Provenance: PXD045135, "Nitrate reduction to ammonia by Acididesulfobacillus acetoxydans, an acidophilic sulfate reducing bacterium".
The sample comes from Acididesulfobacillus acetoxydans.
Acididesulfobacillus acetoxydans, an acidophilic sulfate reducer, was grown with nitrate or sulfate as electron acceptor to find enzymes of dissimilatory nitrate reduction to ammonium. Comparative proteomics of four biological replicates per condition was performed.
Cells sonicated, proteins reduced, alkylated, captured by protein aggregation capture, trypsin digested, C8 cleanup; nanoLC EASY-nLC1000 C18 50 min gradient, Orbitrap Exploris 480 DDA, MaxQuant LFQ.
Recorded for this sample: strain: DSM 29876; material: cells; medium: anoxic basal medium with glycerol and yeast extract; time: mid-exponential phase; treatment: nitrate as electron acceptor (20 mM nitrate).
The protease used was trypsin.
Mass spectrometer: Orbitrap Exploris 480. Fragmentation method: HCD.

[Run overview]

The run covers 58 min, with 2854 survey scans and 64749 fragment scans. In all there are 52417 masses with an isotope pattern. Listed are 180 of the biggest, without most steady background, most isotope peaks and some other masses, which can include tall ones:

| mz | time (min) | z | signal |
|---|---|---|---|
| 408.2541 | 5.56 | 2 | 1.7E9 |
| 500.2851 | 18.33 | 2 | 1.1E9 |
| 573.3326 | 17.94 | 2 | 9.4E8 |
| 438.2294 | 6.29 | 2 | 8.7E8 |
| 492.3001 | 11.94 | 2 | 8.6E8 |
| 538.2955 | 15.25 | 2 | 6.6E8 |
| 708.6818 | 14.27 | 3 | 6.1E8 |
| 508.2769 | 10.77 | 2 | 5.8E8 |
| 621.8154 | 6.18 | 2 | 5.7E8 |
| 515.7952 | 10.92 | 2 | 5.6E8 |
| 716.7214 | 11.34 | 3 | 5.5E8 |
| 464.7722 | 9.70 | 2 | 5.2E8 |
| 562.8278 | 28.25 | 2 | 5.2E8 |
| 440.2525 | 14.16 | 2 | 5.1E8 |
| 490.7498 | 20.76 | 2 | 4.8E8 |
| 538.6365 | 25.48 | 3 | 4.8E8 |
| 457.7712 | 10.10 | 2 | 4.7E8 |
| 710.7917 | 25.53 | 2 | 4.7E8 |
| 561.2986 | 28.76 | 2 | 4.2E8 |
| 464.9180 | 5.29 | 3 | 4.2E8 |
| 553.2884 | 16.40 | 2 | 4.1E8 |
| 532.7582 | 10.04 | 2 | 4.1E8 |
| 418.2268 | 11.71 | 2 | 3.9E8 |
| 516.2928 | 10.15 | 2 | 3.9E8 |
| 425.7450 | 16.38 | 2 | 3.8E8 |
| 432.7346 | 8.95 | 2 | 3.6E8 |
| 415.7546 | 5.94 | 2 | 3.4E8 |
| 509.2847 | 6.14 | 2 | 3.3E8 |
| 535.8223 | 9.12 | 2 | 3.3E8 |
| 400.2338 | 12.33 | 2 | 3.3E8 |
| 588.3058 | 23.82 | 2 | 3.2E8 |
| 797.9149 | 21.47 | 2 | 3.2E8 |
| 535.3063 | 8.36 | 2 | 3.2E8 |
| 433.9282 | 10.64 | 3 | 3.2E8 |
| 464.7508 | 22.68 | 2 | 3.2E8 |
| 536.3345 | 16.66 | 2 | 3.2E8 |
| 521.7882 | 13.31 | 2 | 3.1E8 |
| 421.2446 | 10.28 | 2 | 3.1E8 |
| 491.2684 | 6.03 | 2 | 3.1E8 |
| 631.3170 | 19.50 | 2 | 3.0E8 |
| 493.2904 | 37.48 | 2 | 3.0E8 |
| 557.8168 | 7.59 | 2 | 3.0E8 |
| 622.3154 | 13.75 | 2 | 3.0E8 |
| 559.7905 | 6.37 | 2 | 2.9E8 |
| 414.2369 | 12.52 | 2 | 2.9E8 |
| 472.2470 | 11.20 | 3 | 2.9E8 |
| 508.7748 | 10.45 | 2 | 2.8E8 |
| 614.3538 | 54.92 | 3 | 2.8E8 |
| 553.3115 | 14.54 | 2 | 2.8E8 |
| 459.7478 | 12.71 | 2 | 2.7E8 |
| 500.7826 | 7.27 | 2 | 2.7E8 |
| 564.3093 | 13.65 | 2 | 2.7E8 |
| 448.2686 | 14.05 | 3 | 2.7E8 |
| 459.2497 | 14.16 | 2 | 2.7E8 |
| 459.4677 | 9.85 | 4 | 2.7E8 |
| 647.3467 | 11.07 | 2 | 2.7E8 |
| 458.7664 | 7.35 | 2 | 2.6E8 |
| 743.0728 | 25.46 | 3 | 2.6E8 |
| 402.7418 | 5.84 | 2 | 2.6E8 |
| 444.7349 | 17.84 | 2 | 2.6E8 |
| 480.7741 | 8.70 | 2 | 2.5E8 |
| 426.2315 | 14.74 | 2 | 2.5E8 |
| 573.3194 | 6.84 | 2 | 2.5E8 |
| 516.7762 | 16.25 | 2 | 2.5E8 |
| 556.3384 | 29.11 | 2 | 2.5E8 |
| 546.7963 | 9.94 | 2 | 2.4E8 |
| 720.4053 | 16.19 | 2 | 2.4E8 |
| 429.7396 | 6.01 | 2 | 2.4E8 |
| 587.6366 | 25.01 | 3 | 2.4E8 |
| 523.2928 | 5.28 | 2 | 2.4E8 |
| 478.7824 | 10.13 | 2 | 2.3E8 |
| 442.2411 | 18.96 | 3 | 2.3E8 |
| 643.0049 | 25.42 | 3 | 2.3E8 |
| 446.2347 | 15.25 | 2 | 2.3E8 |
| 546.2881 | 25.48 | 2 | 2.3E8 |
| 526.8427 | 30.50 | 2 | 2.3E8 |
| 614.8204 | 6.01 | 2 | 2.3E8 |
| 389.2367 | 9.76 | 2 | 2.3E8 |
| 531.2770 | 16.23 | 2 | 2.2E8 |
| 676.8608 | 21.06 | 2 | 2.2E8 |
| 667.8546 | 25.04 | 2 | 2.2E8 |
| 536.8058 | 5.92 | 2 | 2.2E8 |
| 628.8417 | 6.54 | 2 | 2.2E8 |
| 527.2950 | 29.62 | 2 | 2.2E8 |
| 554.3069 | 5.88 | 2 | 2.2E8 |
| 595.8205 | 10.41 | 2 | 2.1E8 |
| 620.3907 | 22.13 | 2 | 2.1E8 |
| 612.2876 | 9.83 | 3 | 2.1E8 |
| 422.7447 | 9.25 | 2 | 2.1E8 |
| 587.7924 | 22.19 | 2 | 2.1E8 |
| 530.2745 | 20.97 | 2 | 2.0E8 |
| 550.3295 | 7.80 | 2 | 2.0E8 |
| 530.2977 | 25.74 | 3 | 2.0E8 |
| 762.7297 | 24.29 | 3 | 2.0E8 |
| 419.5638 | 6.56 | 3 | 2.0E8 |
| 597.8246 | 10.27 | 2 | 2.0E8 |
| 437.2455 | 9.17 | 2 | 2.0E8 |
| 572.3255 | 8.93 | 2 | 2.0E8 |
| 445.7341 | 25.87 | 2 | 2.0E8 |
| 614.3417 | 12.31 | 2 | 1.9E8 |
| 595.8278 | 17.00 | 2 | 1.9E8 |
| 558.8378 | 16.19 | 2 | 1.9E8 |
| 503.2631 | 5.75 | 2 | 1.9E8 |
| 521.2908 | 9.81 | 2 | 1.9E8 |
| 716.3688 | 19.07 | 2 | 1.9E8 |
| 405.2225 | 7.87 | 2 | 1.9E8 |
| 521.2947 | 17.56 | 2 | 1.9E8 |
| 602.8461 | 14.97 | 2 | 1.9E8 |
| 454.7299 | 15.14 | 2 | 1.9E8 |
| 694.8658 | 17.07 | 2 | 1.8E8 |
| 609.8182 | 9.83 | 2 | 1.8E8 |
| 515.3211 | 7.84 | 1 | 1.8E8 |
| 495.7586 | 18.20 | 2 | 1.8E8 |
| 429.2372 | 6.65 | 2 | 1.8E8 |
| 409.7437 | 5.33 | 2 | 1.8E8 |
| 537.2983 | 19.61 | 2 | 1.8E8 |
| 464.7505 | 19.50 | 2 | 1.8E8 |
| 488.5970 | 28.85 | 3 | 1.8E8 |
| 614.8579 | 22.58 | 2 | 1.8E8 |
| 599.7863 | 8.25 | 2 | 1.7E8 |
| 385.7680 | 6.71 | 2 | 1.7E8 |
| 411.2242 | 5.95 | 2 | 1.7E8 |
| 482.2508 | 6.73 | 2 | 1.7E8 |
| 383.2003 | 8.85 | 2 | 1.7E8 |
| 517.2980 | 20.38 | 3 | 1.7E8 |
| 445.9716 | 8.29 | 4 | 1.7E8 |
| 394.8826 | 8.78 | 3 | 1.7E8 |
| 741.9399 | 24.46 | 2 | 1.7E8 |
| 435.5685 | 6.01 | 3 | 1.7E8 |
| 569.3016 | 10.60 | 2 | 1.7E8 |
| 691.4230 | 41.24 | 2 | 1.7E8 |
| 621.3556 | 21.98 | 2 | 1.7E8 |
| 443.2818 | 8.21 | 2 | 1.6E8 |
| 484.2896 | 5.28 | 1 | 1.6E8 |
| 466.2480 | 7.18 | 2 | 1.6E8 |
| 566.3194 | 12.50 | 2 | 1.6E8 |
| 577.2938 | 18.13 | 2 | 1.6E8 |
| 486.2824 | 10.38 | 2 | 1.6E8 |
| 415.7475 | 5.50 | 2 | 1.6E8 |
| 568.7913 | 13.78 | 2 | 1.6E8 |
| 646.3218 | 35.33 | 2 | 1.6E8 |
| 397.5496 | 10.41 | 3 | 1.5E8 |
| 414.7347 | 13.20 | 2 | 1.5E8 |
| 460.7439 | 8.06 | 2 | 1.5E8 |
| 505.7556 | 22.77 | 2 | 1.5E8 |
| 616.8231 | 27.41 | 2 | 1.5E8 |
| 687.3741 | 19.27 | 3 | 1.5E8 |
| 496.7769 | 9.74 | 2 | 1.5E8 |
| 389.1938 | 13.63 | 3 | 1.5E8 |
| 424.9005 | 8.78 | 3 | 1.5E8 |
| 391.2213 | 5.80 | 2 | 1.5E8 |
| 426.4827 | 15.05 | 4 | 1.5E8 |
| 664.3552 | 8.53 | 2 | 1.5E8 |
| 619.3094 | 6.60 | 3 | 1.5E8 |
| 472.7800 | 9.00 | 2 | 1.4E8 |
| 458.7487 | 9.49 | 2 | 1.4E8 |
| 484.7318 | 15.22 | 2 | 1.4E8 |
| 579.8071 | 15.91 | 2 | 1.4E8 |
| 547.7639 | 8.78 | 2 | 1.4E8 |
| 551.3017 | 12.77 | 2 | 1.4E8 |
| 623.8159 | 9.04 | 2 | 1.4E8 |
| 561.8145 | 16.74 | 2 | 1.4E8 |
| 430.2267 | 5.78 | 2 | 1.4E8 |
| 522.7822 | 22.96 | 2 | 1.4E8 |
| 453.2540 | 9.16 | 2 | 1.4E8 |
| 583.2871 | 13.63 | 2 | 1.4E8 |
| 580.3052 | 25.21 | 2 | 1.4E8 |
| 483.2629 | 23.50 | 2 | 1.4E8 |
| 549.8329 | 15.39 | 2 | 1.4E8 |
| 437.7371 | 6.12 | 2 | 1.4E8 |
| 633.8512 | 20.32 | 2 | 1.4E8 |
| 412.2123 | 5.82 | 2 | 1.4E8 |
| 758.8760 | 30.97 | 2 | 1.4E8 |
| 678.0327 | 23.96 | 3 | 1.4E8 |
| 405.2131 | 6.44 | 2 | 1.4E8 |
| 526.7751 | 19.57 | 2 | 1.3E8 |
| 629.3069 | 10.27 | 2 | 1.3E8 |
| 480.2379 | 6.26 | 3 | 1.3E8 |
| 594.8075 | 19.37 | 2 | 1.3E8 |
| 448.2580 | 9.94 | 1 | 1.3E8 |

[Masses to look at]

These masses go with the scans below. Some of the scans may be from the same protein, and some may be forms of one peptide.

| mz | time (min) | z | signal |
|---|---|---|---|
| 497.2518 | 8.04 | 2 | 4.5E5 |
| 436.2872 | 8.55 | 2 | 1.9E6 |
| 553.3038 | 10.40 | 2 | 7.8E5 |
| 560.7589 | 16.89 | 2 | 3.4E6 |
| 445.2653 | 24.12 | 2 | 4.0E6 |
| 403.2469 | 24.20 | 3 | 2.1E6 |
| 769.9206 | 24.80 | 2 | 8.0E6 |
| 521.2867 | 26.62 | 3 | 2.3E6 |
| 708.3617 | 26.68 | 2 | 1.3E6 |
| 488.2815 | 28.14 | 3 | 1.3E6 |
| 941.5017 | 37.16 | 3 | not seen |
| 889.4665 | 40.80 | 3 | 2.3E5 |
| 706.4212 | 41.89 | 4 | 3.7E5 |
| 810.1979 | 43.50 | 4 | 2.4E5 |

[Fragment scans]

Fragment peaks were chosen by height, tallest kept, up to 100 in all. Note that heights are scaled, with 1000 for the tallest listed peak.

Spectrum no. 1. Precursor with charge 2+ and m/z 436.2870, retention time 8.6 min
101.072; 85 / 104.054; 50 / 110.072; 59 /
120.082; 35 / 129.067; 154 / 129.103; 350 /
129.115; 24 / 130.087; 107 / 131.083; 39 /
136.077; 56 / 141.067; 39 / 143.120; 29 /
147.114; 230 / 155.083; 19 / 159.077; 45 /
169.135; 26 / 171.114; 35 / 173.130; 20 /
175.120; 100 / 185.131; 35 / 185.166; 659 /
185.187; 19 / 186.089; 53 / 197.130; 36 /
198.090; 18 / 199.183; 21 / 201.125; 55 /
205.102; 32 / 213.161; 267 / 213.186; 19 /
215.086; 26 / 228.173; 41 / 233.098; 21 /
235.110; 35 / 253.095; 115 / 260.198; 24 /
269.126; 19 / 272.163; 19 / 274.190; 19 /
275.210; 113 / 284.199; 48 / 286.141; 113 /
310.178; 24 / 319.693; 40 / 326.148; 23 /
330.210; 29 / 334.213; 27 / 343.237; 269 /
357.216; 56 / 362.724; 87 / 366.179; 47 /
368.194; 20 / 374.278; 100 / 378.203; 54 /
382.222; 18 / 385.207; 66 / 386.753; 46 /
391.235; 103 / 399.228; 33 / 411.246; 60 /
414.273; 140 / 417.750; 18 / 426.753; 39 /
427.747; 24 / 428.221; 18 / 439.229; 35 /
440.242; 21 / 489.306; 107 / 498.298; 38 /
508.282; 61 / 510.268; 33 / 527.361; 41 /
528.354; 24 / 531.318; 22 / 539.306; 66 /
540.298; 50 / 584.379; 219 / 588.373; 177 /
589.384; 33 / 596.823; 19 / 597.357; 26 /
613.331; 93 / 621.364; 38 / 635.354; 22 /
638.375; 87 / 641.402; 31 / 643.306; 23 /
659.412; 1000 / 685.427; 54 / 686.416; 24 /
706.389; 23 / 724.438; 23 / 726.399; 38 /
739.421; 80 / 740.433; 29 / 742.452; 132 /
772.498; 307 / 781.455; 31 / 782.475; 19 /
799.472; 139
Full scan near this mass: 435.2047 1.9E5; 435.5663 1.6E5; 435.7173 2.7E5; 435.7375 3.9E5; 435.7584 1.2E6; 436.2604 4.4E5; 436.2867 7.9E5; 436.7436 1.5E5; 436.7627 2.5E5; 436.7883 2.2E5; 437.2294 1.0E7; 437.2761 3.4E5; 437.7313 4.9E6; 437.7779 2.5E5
Putative peptide: VLAVDVKK
Reliability: almost certain
Protein: Patatin/Phospholipase A2-related protein (DEACI_0855, A0A8S0XCP9)
Explained peaks: 659.412 -> y6+ | 185.166 -> a2+ | 129.103 -> y1-H2O+ | 772.498 -> y7+ | 213.161 -> b2+ | 147.114 -> y1+ | 588.373 -> y5+ | 275.210 -> y2+ | 286.141 -> AVD internal | 489.306 -> y4+ | 130.087 -> y1-NH3+ | 374.278 -> y3+ | 385.207 -> AVDV internal | 284.199 -> b3+ | 386.753 -> y7++ | 228.173 -> VK internal | 498.298 -> b5+ | 185.131 -> LA internal | 171.114 -> AV internal | 399.228 -> LAVD internal | 641.402 -> y6-H2O+ | 143.120 -> AV-CO internal | 330.210 -> y6++

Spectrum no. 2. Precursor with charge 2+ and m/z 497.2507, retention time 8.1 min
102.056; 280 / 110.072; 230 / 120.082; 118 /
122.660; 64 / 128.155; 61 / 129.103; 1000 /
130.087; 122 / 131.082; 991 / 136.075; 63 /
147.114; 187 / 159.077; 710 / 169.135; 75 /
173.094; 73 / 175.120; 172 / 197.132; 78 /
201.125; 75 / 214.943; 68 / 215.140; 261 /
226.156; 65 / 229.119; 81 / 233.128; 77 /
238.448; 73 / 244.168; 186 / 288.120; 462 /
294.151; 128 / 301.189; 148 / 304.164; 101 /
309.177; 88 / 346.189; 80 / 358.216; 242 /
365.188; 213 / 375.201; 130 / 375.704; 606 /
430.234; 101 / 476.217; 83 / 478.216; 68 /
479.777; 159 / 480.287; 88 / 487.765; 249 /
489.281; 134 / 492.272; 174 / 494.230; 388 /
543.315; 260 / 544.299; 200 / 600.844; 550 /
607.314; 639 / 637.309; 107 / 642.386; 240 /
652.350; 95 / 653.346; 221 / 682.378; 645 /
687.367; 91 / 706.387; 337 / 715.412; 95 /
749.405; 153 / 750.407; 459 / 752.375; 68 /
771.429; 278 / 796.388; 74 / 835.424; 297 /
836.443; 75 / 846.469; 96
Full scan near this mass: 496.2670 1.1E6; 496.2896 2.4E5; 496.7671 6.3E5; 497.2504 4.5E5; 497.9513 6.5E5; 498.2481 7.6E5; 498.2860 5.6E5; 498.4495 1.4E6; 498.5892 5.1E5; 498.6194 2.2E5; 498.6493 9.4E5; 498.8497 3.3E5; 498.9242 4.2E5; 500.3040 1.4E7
Putative peptide: SAEVIEAM[Oxidation]K
Reliability: almost certain
Protein: Fumarate hydratase (DEACI_0124, A0A8S0W1L4)
Explained peaks: 129.103 -> y1-H2O+ | 131.082 -> a2+ | 159.077 -> b2+ | 607.314 -> y5+ | 288.120 -> b3+ | 494.230 -> y4+ | 706.387 -> y6+ | 835.424 -> y7+ | 102.056 -> Imm-E | 771.429 -> y7-CH4SO+ | 543.315 -> y5-CH4SO+ | 642.386 -> y6-CH4SO+ | 365.188 -> y3+ | 147.114 -> y1+ | 301.189 -> y3-CH4SO+ | 294.151 -> y2+ | 130.087 -> y1-NH3+ | 430.234 -> y4-CH4SO+ | 304.164 -> y5++ | 476.217 -> y4-H2O+

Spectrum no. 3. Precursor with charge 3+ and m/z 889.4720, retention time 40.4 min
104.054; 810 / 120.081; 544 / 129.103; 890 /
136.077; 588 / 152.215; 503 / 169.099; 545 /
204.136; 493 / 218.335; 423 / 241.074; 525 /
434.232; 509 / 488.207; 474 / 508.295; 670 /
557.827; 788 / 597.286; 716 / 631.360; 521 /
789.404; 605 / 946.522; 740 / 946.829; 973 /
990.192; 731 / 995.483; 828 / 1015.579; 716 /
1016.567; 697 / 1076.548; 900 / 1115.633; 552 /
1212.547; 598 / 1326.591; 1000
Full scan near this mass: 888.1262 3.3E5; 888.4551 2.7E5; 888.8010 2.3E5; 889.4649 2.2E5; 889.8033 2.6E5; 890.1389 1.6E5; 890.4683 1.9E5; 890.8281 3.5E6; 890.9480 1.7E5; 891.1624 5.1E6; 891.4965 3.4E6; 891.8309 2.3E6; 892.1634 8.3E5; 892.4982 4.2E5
Putative peptide: LIVKDFPAMVIIDSEGNNLYETGK
Reliability: highly likely
Protein: Fumarate hydratase (DEACI_0124, A0A8S0W1L4)
Explained peaks: 1326.591 -> y12+ | 129.103 -> y1-H2O+ | 995.483 -> y9+ | 104.054 -> Imm-M | 557.827 -> b10++ | 1015.579 -> b9+ | 597.286 -> y5+ | 508.295 -> b9++ | 136.077 -> Imm-Y | 169.099 -> PA internal | 120.081 -> Imm-F | 434.232 -> y4+ | 204.136 -> y2+

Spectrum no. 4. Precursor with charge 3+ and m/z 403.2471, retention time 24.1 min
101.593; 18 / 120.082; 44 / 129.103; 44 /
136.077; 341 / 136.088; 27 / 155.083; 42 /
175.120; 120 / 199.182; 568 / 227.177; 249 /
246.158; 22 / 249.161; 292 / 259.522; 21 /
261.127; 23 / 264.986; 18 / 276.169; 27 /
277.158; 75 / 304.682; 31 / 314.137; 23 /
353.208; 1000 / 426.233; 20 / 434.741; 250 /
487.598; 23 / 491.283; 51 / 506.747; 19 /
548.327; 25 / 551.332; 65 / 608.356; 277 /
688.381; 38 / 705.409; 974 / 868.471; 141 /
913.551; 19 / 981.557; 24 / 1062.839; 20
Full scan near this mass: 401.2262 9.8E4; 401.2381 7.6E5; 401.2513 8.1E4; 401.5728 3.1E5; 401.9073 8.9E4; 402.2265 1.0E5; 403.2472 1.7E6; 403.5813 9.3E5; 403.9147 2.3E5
Putative peptide: LLIYPGFTKR
Reliability: almost certain
Protein: Patatin/Phospholipase A2-related protein (DEACI_0855, A0A8S0XCP9)
Explained peaks: 353.208 -> y6++ | 705.409 -> y6+ | 199.182 -> a2+ | 136.077 -> Imm-Y | 249.161 -> IY-CO internal | 608.356 -> y5+ | 434.741 -> y7++ | 227.177 -> b2+ | 868.471 -> y7+ | 175.120 -> y1+ | 277.158 -> IY internal | 551.332 -> y4+ | 491.283 -> y8++ | 120.082 -> Imm-F | 155.083 -> PG internal | 688.381 -> y6-NH3+ | 304.682 -> y5++ | 276.169 -> y4++ | 981.557 -> y8+ | 261.127 -> YP internal

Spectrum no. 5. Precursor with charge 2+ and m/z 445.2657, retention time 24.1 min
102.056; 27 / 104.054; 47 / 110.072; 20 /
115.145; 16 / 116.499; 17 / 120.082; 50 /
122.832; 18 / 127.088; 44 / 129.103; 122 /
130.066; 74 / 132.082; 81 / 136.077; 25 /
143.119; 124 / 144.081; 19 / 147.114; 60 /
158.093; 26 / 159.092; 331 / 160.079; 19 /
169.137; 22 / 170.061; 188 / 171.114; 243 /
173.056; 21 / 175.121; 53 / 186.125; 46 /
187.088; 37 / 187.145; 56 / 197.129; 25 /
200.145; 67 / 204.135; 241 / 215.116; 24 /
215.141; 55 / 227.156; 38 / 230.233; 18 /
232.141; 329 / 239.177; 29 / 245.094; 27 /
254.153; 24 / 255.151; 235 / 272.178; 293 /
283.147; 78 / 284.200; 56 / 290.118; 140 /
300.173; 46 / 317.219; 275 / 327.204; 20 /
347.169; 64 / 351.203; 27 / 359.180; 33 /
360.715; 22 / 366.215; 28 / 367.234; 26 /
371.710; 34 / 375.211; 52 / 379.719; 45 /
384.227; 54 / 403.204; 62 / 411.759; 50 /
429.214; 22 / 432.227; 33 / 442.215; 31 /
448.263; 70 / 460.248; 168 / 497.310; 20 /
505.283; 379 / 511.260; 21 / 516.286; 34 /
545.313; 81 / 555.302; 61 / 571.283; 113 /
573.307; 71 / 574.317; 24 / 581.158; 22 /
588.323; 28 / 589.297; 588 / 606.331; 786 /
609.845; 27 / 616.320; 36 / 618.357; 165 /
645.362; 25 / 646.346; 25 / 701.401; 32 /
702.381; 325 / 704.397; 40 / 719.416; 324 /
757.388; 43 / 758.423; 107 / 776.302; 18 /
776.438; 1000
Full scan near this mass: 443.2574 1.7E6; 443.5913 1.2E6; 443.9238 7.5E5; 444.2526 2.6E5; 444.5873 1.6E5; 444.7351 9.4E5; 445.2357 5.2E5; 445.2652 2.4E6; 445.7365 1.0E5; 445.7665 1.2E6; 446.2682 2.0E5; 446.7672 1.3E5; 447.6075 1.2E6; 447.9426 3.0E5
Putative peptide: LGLTGMIGK
Reliability: almost certain
Protein: Fumarate hydratase (DEACI_0124, A0A8S0W1L4)
Explained peaks: 776.438 -> y8+ | 606.331 -> y6+ | 505.283 -> y5+ | 719.416 -> y7+ | 317.219 -> y3+ | 171.114 -> b2+ | 204.135 -> y2+ | 290.118 -> TGM internal | 143.119 -> a2+ | 129.103 -> y1-H2O+ | 758.423 -> y8-H2O+ | 545.313 -> a6+ | 573.307 -> b6+ | 448.263 -> y4+ | 403.204 -> LTGM internal | 555.302 -> b6-H2O+ | 147.114 -> y1+ | 187.145 -> LT-CO internal | 284.200 -> b3+ | 215.141 -> LT internal | 104.054 -> Imm-M | 186.125 -> y2-H2O+ | 379.719 -> y8-H2O++ | 359.180 -> GMIG internal | 701.401 -> y7-H2O+ | 588.323 -> y6-H2O+ | 351.203 -> y7-H2O++ | 367.234 -> b4-H2O+ | 197.129 -> LT-H2O internal

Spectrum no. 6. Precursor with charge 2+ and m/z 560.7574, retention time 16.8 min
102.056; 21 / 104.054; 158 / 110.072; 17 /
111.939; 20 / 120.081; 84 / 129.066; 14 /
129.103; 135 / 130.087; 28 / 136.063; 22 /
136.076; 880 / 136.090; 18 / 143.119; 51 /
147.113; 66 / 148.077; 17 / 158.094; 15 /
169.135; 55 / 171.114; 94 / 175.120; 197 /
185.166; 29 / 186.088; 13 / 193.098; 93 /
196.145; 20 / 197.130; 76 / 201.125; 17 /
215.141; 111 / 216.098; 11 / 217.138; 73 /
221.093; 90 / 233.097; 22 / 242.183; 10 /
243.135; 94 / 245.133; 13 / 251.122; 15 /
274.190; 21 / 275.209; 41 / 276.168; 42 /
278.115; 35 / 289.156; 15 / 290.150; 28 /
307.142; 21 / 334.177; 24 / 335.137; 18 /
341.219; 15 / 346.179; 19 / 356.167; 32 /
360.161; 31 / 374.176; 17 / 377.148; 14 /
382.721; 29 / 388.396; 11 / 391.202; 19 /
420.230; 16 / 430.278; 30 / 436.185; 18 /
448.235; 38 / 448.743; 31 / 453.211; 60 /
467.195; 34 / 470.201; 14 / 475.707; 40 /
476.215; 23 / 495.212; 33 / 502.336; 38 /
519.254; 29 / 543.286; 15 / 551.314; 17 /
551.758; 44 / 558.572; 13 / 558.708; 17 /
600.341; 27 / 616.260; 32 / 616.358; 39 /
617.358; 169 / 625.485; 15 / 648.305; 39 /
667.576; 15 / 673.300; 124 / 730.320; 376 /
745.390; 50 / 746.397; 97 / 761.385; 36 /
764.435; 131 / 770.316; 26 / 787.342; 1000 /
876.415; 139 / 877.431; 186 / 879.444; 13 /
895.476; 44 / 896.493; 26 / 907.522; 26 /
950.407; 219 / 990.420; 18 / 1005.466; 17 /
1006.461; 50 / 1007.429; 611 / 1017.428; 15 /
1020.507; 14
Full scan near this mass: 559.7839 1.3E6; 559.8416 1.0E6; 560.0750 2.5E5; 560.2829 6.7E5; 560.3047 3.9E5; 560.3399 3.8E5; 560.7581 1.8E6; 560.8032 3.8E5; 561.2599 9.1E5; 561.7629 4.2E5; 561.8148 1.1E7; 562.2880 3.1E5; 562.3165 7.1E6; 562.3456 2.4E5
Putative peptide: LGYGGGYYDR
Reliability: almost certain
Protein: 5-formyltetrahydrofolate cyclo-ligase (DEACI_0617, A0A8S0X4D3)
Explained peaks: 787.342 -> y7+ | 136.076 -> Imm-Y | 1007.429 -> y9+ | 730.320 -> y6+ | 950.407 -> y8+ | 175.120 -> y1+ | 673.300 -> y5+ | 171.114 -> b2+ | 193.098 -> GY-CO internal | 221.093 -> GY internal | 453.211 -> y3+ | 143.119 -> a2+ | 551.758 -> precursor-H2O++ | 475.707 -> y8++ | 278.115 -> GYG internal | 467.195 -> y8-NH3++ | 495.212 -> y9-H2O++ | 290.150 -> y2+ | 770.316 -> y7-NH3+ | 334.177 -> b3+ | 391.202 -> b4+ | 335.137 -> GYGG internal | 436.185 -> y3-NH3+ | 158.094 -> y1-NH3+
Apparently also in the isolation window: IMDIEAGDTR (2+), giving 245.133 -> b2+ | 276.168 -> y2+ | 360.161 -> b3+ | 519.254 -> y5+ | 761.385 -> y7+ | 876.415 -> y8+

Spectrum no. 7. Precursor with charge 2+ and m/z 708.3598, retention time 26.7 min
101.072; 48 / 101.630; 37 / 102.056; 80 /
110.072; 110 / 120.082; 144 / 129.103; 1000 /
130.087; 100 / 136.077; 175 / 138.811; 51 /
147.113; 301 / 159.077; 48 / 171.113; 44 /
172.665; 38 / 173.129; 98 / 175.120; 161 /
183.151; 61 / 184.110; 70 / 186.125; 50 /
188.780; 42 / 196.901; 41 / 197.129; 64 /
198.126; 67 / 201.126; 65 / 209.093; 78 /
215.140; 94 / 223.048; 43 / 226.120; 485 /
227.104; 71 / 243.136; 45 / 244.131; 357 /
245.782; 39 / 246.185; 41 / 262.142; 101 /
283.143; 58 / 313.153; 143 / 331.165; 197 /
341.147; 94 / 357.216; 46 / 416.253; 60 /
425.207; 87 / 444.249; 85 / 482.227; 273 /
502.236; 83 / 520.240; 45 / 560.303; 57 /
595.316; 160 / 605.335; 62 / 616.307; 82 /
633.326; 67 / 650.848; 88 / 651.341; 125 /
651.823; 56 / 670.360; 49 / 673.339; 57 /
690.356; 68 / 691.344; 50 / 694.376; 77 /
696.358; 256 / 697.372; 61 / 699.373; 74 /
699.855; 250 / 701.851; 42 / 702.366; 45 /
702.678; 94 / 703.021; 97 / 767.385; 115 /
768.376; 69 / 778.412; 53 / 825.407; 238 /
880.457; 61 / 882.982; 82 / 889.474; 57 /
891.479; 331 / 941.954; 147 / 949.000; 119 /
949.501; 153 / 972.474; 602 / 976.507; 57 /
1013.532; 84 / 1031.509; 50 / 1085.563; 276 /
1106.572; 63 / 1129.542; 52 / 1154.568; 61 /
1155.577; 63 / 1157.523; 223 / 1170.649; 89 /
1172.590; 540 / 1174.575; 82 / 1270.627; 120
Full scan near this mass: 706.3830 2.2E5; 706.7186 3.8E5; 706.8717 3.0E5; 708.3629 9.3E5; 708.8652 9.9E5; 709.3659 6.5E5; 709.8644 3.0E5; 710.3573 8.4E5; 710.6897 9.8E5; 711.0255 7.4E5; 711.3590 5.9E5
Putative peptide: DKSIFETIGYDK
Reliability: almost certain
Protein: DUF362 domain-containing protein (DEACI_1875, A0A8S0WFN9)
Explained peaks: 129.103 -> y1-H2O+ | 972.474 -> y8+ | 1172.590 -> y10+ | 226.120 -> b2-H2O+ | 244.131 -> b2+ | 147.113 -> y1+ | 1085.563 -> y9+ | 482.227 -> y4+ | 696.358 -> y6+ | 699.855 -> precursor-NH3++ | 825.407 -> y7+ | 331.165 -> b3+ | 136.077 -> Imm-Y | 595.316 -> y5+ | 120.082 -> Imm-F | 313.153 -> b3-H2O+ | 262.142 -> y2+ | 130.087 -> y1-NH3+ | 173.129 -> SI-CO internal | 215.140 -> TI internal | 650.848 -> y11++ | 425.207 -> y3+ | 444.249 -> b4+ | 102.056 -> Imm-E | 227.104 -> b2-NH3+ | 201.126 -> SI internal | 197.129 -> TI-H2O internal | 1155.577 -> y10-NH3+ | 1154.568 -> b10+ | 416.253 -> a4+ | 171.113 -> IG internal

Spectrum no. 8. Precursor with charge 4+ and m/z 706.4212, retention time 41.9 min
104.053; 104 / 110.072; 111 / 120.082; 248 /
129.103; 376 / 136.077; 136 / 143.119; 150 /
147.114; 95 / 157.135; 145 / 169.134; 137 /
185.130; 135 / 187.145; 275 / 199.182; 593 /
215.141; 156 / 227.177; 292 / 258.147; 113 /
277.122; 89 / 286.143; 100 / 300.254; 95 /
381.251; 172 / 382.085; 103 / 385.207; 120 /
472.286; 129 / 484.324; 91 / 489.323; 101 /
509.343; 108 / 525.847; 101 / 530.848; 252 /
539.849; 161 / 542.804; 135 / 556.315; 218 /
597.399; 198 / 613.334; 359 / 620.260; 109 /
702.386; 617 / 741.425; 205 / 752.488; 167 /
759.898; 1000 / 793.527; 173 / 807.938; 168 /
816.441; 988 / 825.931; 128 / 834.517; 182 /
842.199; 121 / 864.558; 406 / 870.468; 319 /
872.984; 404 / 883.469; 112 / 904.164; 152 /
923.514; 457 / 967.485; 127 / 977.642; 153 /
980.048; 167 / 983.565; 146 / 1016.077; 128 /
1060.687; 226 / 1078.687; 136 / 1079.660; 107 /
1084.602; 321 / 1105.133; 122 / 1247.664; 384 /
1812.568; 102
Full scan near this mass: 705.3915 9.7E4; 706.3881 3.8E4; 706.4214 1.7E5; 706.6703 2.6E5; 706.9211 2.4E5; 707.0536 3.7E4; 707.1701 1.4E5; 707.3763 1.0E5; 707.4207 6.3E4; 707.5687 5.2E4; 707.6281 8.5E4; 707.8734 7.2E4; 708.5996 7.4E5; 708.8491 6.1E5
Putative peptide: IIEKLPVALTLIDGVYTLEKGPGPTGK
Reliability: almost certain
Protein: DUF362 domain-containing protein (DEACI_1875, A0A8S0WFN9)
Explained peaks: 759.898 -> y15++ | 816.441 -> y16++ | 702.386 -> y14++ | 199.182 -> a2+ | 923.514 -> y18++ | 864.558 -> b8+ | 872.984 -> y17++ | 1247.664 -> y12+ | 129.103 -> y1-H2O+ | 613.334 -> y7+ | 1084.602 -> y11+ | 870.468 -> y9+ | 227.177 -> b2+ | 187.145 -> LT-CO internal | 530.848 -> b10-H2O++ | 1060.687 -> b10-H2O+ | 556.315 -> y6+ | 741.425 -> y8+ | 597.399 -> b5+ | 793.527 -> b7+ | 381.251 -> LPVA internal | 807.938 -> y16-NH3++ | 980.048 -> y19++ | 539.849 -> b10++ | 215.141 -> LT internal | 977.642 -> b9+ | 983.565 -> y10+ | 157.135 -> AL-CO internal | 136.077 -> Imm-Y | 1078.687 -> b10+ | 185.130 -> AL internal | 542.804 -> y11++ | 385.207 -> y4-NH3+ | 258.147 -> EK internal | 489.323 -> b9++ | 286.143 -> IDG internal | 147.114 -> y1+

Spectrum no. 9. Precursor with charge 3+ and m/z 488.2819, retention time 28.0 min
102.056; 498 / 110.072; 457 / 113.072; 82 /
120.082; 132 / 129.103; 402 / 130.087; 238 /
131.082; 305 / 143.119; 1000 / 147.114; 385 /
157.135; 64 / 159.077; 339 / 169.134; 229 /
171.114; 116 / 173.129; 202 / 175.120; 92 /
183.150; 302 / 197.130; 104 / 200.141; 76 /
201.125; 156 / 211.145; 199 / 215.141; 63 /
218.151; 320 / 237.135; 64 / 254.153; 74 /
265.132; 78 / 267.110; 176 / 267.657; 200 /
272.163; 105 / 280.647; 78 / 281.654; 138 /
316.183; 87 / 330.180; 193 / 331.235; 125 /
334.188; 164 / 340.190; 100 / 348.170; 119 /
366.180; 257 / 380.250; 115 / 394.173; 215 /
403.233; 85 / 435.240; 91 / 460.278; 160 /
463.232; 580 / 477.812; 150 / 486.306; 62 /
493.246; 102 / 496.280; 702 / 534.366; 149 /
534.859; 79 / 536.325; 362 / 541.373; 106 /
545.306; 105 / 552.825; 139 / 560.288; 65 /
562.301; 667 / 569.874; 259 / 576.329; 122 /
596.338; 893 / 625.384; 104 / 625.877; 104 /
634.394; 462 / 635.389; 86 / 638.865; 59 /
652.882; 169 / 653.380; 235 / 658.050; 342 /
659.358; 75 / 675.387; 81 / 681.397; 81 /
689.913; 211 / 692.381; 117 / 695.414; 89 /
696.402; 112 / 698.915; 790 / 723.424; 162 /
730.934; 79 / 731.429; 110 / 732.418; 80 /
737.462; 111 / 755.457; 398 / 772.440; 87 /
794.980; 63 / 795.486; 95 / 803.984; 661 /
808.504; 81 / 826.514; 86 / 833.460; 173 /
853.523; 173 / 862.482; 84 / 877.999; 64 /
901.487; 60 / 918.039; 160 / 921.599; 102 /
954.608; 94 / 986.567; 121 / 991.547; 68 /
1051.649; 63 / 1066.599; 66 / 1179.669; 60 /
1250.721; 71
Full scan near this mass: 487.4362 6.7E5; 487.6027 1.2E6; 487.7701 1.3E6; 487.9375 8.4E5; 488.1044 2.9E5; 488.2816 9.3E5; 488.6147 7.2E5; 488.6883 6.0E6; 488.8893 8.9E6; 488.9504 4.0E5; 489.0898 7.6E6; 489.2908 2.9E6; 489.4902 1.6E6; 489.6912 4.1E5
Putative peptide: ASISIPGVFRPYR
Reliability: almost certain
Protein: Patatin/Phospholipase A2-related protein (DEACI_0855, A0A8S0XCP9)
Explained peaks: 596.338 -> y10++ | 496.280 -> y8++ | 159.077 -> b2+ | 131.082 -> a2+ | 653.380 -> y11++ isotope | 652.882 -> y11++ | 552.825 -> y9++ | 120.082 -> Imm-F | 696.402 -> y12++ | 272.163 -> b3+ | 175.120 -> y1+ | 435.240 -> y3+ | 254.153 -> b3-H2O+ | 991.547 -> y8+

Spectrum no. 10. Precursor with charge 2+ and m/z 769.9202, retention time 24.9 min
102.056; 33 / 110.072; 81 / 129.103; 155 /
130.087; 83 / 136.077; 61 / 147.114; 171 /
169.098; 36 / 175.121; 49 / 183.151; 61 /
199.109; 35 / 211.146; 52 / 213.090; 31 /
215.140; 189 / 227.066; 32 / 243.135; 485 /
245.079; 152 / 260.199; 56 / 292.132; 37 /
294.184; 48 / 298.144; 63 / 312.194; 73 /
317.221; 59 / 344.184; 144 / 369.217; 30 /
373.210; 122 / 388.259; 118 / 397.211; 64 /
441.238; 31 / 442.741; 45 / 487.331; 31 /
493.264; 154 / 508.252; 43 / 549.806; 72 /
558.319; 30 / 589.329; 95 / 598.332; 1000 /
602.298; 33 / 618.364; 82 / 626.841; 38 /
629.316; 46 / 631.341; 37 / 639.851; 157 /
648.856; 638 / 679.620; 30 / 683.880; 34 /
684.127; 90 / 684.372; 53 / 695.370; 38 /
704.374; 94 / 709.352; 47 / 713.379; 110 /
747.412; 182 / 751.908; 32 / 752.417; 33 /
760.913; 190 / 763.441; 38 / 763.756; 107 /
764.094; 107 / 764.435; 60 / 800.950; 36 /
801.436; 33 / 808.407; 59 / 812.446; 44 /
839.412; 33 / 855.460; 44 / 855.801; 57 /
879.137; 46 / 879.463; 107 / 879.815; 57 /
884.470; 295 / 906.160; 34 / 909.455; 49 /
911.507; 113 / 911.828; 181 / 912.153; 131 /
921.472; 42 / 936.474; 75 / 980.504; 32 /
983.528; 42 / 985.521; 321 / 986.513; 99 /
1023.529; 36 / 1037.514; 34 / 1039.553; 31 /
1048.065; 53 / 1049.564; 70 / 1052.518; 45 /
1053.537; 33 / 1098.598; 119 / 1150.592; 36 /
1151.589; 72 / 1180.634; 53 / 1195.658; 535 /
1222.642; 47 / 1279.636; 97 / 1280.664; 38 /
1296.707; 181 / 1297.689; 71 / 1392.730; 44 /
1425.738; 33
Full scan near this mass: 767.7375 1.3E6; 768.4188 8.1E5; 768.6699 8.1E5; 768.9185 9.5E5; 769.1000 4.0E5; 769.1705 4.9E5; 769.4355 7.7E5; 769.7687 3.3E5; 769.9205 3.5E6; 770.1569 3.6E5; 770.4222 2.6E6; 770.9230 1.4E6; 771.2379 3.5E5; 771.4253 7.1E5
Putative peptide: IETPLTHEMVAGLK
Reliability: almost certain
Protein: Fumarate hydratase (DEACI_0124, A0A8S0W1L4)
Explained peaks: 598.332 -> y11++ | 648.856 -> y12++ | 1195.658 -> y11+ | 243.135 -> b2+ | 985.521 -> y9+ | 884.470 -> y8+ | 760.913 -> precursor-H2O++ | 215.140 -> a2+ | 747.412 -> y7+ | 1296.707 -> y12+ | 147.114 -> y1+ | 639.851 -> y12-H2O++ | 129.103 -> y1-H2O+ | 493.264 -> y9++ | 344.184 -> b3+ | 1098.598 -> y10+ | 388.259 -> y4+ | 713.379 -> y13++ | 1279.636 -> b12+ | 589.329 -> y11-H2O++ | 704.374 -> y13-H2O++ | 130.087 -> y1-NH3+ | 618.364 -> y6+ | 110.072 -> Imm-H | 312.194 -> TPL internal | 1151.589 -> b10+ | 549.806 -> y10++ | 183.151 -> PL-CO internal | 317.221 -> y3+ | 260.199 -> y2+ | 211.146 -> PL internal | 294.184 -> TPL-H2O internal | 1052.518 -> b9+ | 442.741 -> y8++ | 1392.730 -> b13+ | 921.472 -> b8+ | 199.109 -> TP internal | 102.056 -> Imm-E | 1425.738 -> y13+ | 441.238 -> b4+ | 487.331 -> y5+

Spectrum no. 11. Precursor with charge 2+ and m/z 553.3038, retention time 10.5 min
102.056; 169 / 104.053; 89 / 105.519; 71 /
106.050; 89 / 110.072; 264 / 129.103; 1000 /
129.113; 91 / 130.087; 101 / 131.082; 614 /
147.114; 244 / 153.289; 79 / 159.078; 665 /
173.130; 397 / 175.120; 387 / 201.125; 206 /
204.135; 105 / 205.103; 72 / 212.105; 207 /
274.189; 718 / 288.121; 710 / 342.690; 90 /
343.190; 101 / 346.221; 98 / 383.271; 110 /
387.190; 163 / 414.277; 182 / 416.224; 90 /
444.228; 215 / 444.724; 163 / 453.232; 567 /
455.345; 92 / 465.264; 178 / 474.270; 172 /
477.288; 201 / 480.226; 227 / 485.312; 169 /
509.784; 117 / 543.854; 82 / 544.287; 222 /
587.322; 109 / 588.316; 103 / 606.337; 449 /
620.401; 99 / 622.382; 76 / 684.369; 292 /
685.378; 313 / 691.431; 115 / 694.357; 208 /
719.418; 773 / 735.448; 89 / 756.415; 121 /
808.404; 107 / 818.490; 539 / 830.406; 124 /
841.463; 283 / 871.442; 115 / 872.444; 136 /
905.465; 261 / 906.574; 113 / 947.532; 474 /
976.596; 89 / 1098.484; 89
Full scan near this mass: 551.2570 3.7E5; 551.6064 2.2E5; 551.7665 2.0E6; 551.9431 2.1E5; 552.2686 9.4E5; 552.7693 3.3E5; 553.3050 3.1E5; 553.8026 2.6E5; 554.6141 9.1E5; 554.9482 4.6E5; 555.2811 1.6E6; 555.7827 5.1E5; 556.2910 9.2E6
Relative to scan 2, this peptide measures about 112.11 Da heavier. The peaks in common include scan 2's b2+, b3+ and y1+. Moved by the same mass: that scan's y3+ to 477.288 (y4+ here), y4+ to 606.337 (y5+ here), y5+ to 719.418 (y6+ here), y6+ to 818.490 (y7+ here), y7+ to 947.532 (y8+ here).
Putative peptide: SAEVIEAMKK
Reliability: almost certain
Protein: Fumarate hydratase (DEACI_0124, A0A8S0W1L4)
Explained peaks: 129.103 -> y1-H2O+ | 719.418 -> y6+ | 288.121 -> b3+ | 159.078 -> b2+ | 131.082 -> a2+ | 818.490 -> y7+ | 947.532 -> y8+ | 606.337 -> y5+ | 147.114 -> y1+ | 477.288 -> y4+ | 465.264 -> y8-H2O++ | 474.270 -> y8++ | 102.056 -> Imm-E | 387.190 -> b4+ | 509.784 -> y9++ | 588.316 -> y5-H2O+ | 130.087 -> y1-NH3+ | 104.053 -> Imm-M

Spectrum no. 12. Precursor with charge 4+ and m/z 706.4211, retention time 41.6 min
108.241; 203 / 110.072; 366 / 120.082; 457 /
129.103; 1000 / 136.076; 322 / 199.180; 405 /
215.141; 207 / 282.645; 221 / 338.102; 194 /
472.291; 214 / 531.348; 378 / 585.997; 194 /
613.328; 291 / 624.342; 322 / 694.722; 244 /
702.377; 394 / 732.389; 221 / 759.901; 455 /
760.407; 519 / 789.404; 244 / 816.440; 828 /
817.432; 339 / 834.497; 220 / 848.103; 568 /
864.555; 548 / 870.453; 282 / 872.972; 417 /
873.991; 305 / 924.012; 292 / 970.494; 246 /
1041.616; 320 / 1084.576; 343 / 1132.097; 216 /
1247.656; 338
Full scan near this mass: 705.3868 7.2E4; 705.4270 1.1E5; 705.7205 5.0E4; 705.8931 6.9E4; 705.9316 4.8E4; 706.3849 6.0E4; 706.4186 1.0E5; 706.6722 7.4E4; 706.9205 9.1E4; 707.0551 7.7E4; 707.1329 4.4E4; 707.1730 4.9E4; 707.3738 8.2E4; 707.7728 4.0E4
The same precursor as scan 8 and at about the same time. Shared peaks include that scan's b8+, y7+, y9+, y12+, y14++, y15++, y16++ and y17++.
Putative peptide: IIEKLPVALTLIDGVYTLEKGPGPTGK
Reliability: highly likely
Protein: DUF362 domain-containing protein (DEACI_1875, A0A8S0WFN9)
Explained peaks: 129.103 -> y1-H2O+ | 816.440 -> y16++ | 864.555 -> b8+ | 760.407 -> y15++ isotope | 759.901 -> y15++ | 872.972 -> y17++ | 199.180 -> a2+ | 702.377 -> y14++ | 1247.656 -> y12+ | 136.076 -> Imm-Y | 624.342 -> y12++ | 1041.616 -> b19++ | 613.328 -> y7+ | 870.453 -> y9+

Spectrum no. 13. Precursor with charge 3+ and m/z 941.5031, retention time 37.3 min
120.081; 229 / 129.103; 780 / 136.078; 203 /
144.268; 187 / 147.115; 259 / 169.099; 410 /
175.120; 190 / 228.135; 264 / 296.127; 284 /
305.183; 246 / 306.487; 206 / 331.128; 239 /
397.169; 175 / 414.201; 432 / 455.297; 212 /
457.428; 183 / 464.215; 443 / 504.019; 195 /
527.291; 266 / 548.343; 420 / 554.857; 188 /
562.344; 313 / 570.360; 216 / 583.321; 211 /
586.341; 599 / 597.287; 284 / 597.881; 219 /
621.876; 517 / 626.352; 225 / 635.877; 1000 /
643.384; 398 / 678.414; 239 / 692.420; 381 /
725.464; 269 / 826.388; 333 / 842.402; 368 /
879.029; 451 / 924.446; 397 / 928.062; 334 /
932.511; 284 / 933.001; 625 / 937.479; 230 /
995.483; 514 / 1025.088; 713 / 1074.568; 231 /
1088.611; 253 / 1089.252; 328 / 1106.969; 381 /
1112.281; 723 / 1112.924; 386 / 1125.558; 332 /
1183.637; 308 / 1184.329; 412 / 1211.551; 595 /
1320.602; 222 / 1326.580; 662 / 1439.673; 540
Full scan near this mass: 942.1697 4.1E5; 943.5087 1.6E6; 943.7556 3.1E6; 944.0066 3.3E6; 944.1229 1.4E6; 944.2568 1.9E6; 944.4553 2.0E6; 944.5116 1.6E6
Against scan 3, the neutral mass is about 156.09 Da heavier. Shared peaks include scan 3's y5+, y9+ and y12+. Shifted by that mass, divided by the ion's charge: that scan's b9++ to 586.341 (b10++ here), b10++ to 635.877 (b11++ here).
Putative peptide: RLIVKDFPAMVIIDSEGNNLYETGK
Reliability: highly likely
Protein: Fumarate hydratase (DEACI_0124, A0A8S0W1L4)
Explained peaks: 635.877 -> b11++ | 129.103 -> y1-H2O+ | 1326.580 -> y12+ | 586.341 -> b10++ | 1211.551 -> y11+ | 1439.673 -> y13+ | 995.483 -> y9+ | 692.420 -> b12++ | 597.287 -> y5+ | 725.464 -> b6+ | 147.115 -> y1+ | 305.183 -> y3+ | 120.081 -> Imm-F | 136.078 -> Imm-Y

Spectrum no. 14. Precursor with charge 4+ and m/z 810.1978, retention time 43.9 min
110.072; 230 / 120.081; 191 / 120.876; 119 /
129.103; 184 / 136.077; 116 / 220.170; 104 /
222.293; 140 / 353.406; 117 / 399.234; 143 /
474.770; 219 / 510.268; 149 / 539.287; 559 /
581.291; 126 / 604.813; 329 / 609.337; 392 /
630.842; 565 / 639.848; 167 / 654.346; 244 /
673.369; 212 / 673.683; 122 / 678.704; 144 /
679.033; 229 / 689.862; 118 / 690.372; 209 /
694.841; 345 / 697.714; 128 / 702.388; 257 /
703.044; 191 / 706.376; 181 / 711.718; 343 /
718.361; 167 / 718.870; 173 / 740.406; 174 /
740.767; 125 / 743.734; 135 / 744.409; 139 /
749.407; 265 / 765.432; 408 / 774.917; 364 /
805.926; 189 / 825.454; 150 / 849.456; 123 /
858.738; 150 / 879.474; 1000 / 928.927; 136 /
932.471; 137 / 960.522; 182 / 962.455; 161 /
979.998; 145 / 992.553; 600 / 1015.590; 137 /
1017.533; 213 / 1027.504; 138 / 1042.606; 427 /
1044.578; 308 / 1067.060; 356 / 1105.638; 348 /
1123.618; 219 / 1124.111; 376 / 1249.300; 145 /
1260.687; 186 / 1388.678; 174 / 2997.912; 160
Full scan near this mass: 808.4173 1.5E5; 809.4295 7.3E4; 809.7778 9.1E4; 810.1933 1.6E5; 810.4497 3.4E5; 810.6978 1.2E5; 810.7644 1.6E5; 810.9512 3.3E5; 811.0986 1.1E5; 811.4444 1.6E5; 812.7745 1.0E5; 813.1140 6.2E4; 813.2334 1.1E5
Putative peptide: RIETPLTHEMVAGLKAGDNVLINGVVYTAR
Reliability: almost certain
Protein: Fumarate hydratase (DEACI_0124, A0A8S0W1L4)
Explained peaks: 879.474 -> y8+ | 992.553 -> y9+ | 539.287 -> b9++ | 765.432 -> y7+ | 609.337 -> y5+ | 1124.111 -> b21++ isotope | 774.917 -> b14++ | 1067.060 -> b20++ | 1105.638 -> y10+ | 711.718 -> b20+++ | 604.813 -> b10++ | 749.407 -> b21+++ | 654.346 -> b11++ | 110.072 -> Imm-H | 474.770 -> b8++ | 1123.618 -> b21++ | 1017.533 -> b19++ | 805.926 -> precursor-NH3++++ | 960.522 -> b18++ | 718.361 -> b13++ | 510.268 -> y4+ | 399.234 -> b3+ | 1015.590 -> y20++ | 689.862 -> b12++ | 136.077 -> Imm-Y

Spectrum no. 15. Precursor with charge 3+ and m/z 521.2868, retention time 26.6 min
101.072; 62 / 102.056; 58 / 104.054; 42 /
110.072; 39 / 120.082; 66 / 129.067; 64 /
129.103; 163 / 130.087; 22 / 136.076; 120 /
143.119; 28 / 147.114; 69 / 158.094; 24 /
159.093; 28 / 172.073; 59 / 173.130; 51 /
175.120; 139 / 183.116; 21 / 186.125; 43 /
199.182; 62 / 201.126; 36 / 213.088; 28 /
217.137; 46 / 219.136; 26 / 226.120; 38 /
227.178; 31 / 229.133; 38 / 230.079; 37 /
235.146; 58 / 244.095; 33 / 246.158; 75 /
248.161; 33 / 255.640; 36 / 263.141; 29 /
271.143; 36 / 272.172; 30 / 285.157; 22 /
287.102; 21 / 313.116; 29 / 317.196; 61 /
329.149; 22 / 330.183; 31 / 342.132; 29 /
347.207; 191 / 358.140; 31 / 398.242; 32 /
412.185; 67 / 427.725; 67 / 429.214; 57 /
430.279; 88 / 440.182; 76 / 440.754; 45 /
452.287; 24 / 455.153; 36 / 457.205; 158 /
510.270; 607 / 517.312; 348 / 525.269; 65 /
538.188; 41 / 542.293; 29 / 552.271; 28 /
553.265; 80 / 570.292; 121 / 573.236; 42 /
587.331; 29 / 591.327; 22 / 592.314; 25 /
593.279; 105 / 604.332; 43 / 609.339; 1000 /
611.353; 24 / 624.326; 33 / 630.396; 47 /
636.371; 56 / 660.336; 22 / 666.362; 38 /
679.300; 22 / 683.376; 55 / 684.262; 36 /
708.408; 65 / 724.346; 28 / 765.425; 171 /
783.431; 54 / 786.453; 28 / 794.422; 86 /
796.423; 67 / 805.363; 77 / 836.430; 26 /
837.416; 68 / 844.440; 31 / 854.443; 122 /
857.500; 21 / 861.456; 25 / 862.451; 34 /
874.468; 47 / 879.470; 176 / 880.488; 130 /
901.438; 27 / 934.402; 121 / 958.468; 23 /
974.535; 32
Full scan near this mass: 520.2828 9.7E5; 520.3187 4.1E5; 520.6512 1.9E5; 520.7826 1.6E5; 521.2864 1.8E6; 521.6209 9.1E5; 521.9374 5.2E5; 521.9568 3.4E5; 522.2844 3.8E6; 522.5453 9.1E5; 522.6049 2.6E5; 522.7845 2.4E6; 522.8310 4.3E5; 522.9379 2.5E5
Against scan 14, the neutral mass is about 1675.92 Da lighter. The peaks in common include scan 14's y4+, y5+, y7+ and y8+.
Putative peptide: AGDNVLINGVVYTAR
Reliability: almost certain
Protein: Fumarate hydratase (DEACI_0124, A0A8S0W1L4)
Explained peaks: 609.339 -> y5+ | 510.270 -> y4+ | 347.207 -> y3+ | 879.470 -> y8+ | 765.425 -> y7+ | 457.205 -> b5+ | 175.120 -> y1+ | 854.443 -> b9+ | 570.292 -> b6+ | 136.076 -> Imm-Y | 553.265 -> b6-NH3+ | 440.182 -> b5-NH3+ | 246.158 -> y2+ | 837.416 -> b9-NH3+ | 708.408 -> y6+ | 129.067 -> b2+ | 101.072 -> a2+ | 199.182 -> LI-CO internal | 172.073 -> NG internal | 235.146 -> VY-CO internal | 429.214 -> a5+ | 683.376 -> b7+ | 229.133 -> y2-NH3+ | 230.079 -> DN internal | 271.143 -> NGV internal | 255.640 -> y4++ | 862.451 -> y8-NH3+ | 244.095 -> b3+ | 398.242 -> LING internal | 358.140 -> b4+ | 330.183 -> y3-NH3+ | 227.178 -> LI internal | 263.141 -> VY internal | 542.293 -> a6+ | 836.430 -> b9-H2O+ | 861.456 -> y8-H2O+ | 592.314 -> y5-NH3+ | 158.094 -> y1-NH3+ | 591.327 -> y5-H2O+ | 285.157 -> ING internal | 329.149 -> DNV internal | 287.102 -> GDN internal

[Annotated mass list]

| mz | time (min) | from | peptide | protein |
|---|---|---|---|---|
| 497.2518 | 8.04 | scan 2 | SAEVIEAM[Oxidation]K | Fumarate hydratase (A0A8S0W1L4) |
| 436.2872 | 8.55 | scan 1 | VLAVDVKK | Patatin/Phospholipase A2-related protein (A0A8S0XCP9) |
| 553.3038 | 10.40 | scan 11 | SAEVIEAMKK | Fumarate hydratase (A0A8S0W1L4) |
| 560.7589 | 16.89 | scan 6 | LGYGGGYYDR | 5-formyltetrahydrofolate cyclo-ligase (A0A8S0X4D3) |
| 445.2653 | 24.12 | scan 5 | LGLTGMIGK | Fumarate hydratase (A0A8S0W1L4) |
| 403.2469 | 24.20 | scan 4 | LLIYPGFTKR | Patatin/Phospholipase A2-related protein (A0A8S0XCP9) |
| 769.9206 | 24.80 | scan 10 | IETPLTHEMVAGLK | Fumarate hydratase (A0A8S0W1L4) |
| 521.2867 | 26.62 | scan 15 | AGDNVLINGVVYTAR | Fumarate hydratase (A0A8S0W1L4) |
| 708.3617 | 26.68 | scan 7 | DKSIFETIGYDK | DUF362 domain-containing protein (A0A8S0WFN9) |
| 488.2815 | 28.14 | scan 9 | ASISIPGVFRPYR | Patatin/Phospholipase A2-related protein (A0A8S0XCP9) |
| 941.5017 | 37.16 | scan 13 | RLIVKDFPAMVIIDSEGNNLYETGK | Fumarate hydratase (A0A8S0W1L4) |
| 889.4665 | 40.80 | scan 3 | LIVKDFPAMVIIDSEGNNLYETGK | Fumarate hydratase (A0A8S0W1L4) |
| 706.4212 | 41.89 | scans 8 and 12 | IIEKLPVALTLIDGVYTLEKGPGPTGK | DUF362 domain-containing protein (A0A8S0WFN9) |
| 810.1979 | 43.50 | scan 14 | RIETPLTHEMVAGLKAGDNVLINGVVYTAR | Fumarate hydratase (A0A8S0W1L4) |

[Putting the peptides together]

- Scans 1, 4 and 9: 3 peptides of Patatin/Phospholipase A2-related protein (DEACI_0855, A0A8S0XCP9). These scans cover residues 60-69, 132-144 and 172-179 of its 253 residues.
- Scans 2, 3, 5, 10, 11, 13, 14 and 15: 8 peptides of Fumarate hydratase (DEACI_0124, A0A8S0W1L4). These scans cover residues 6-35, 96-104, 108-117 and 155-179 of its 185 residues.
- Scans 7, 8 and 12: 2 peptides of DUF362 domain-containing protein (DEACI_1875, A0A8S0WFN9). These scans cover residues 93-104 and 191-217 of its 431 residues.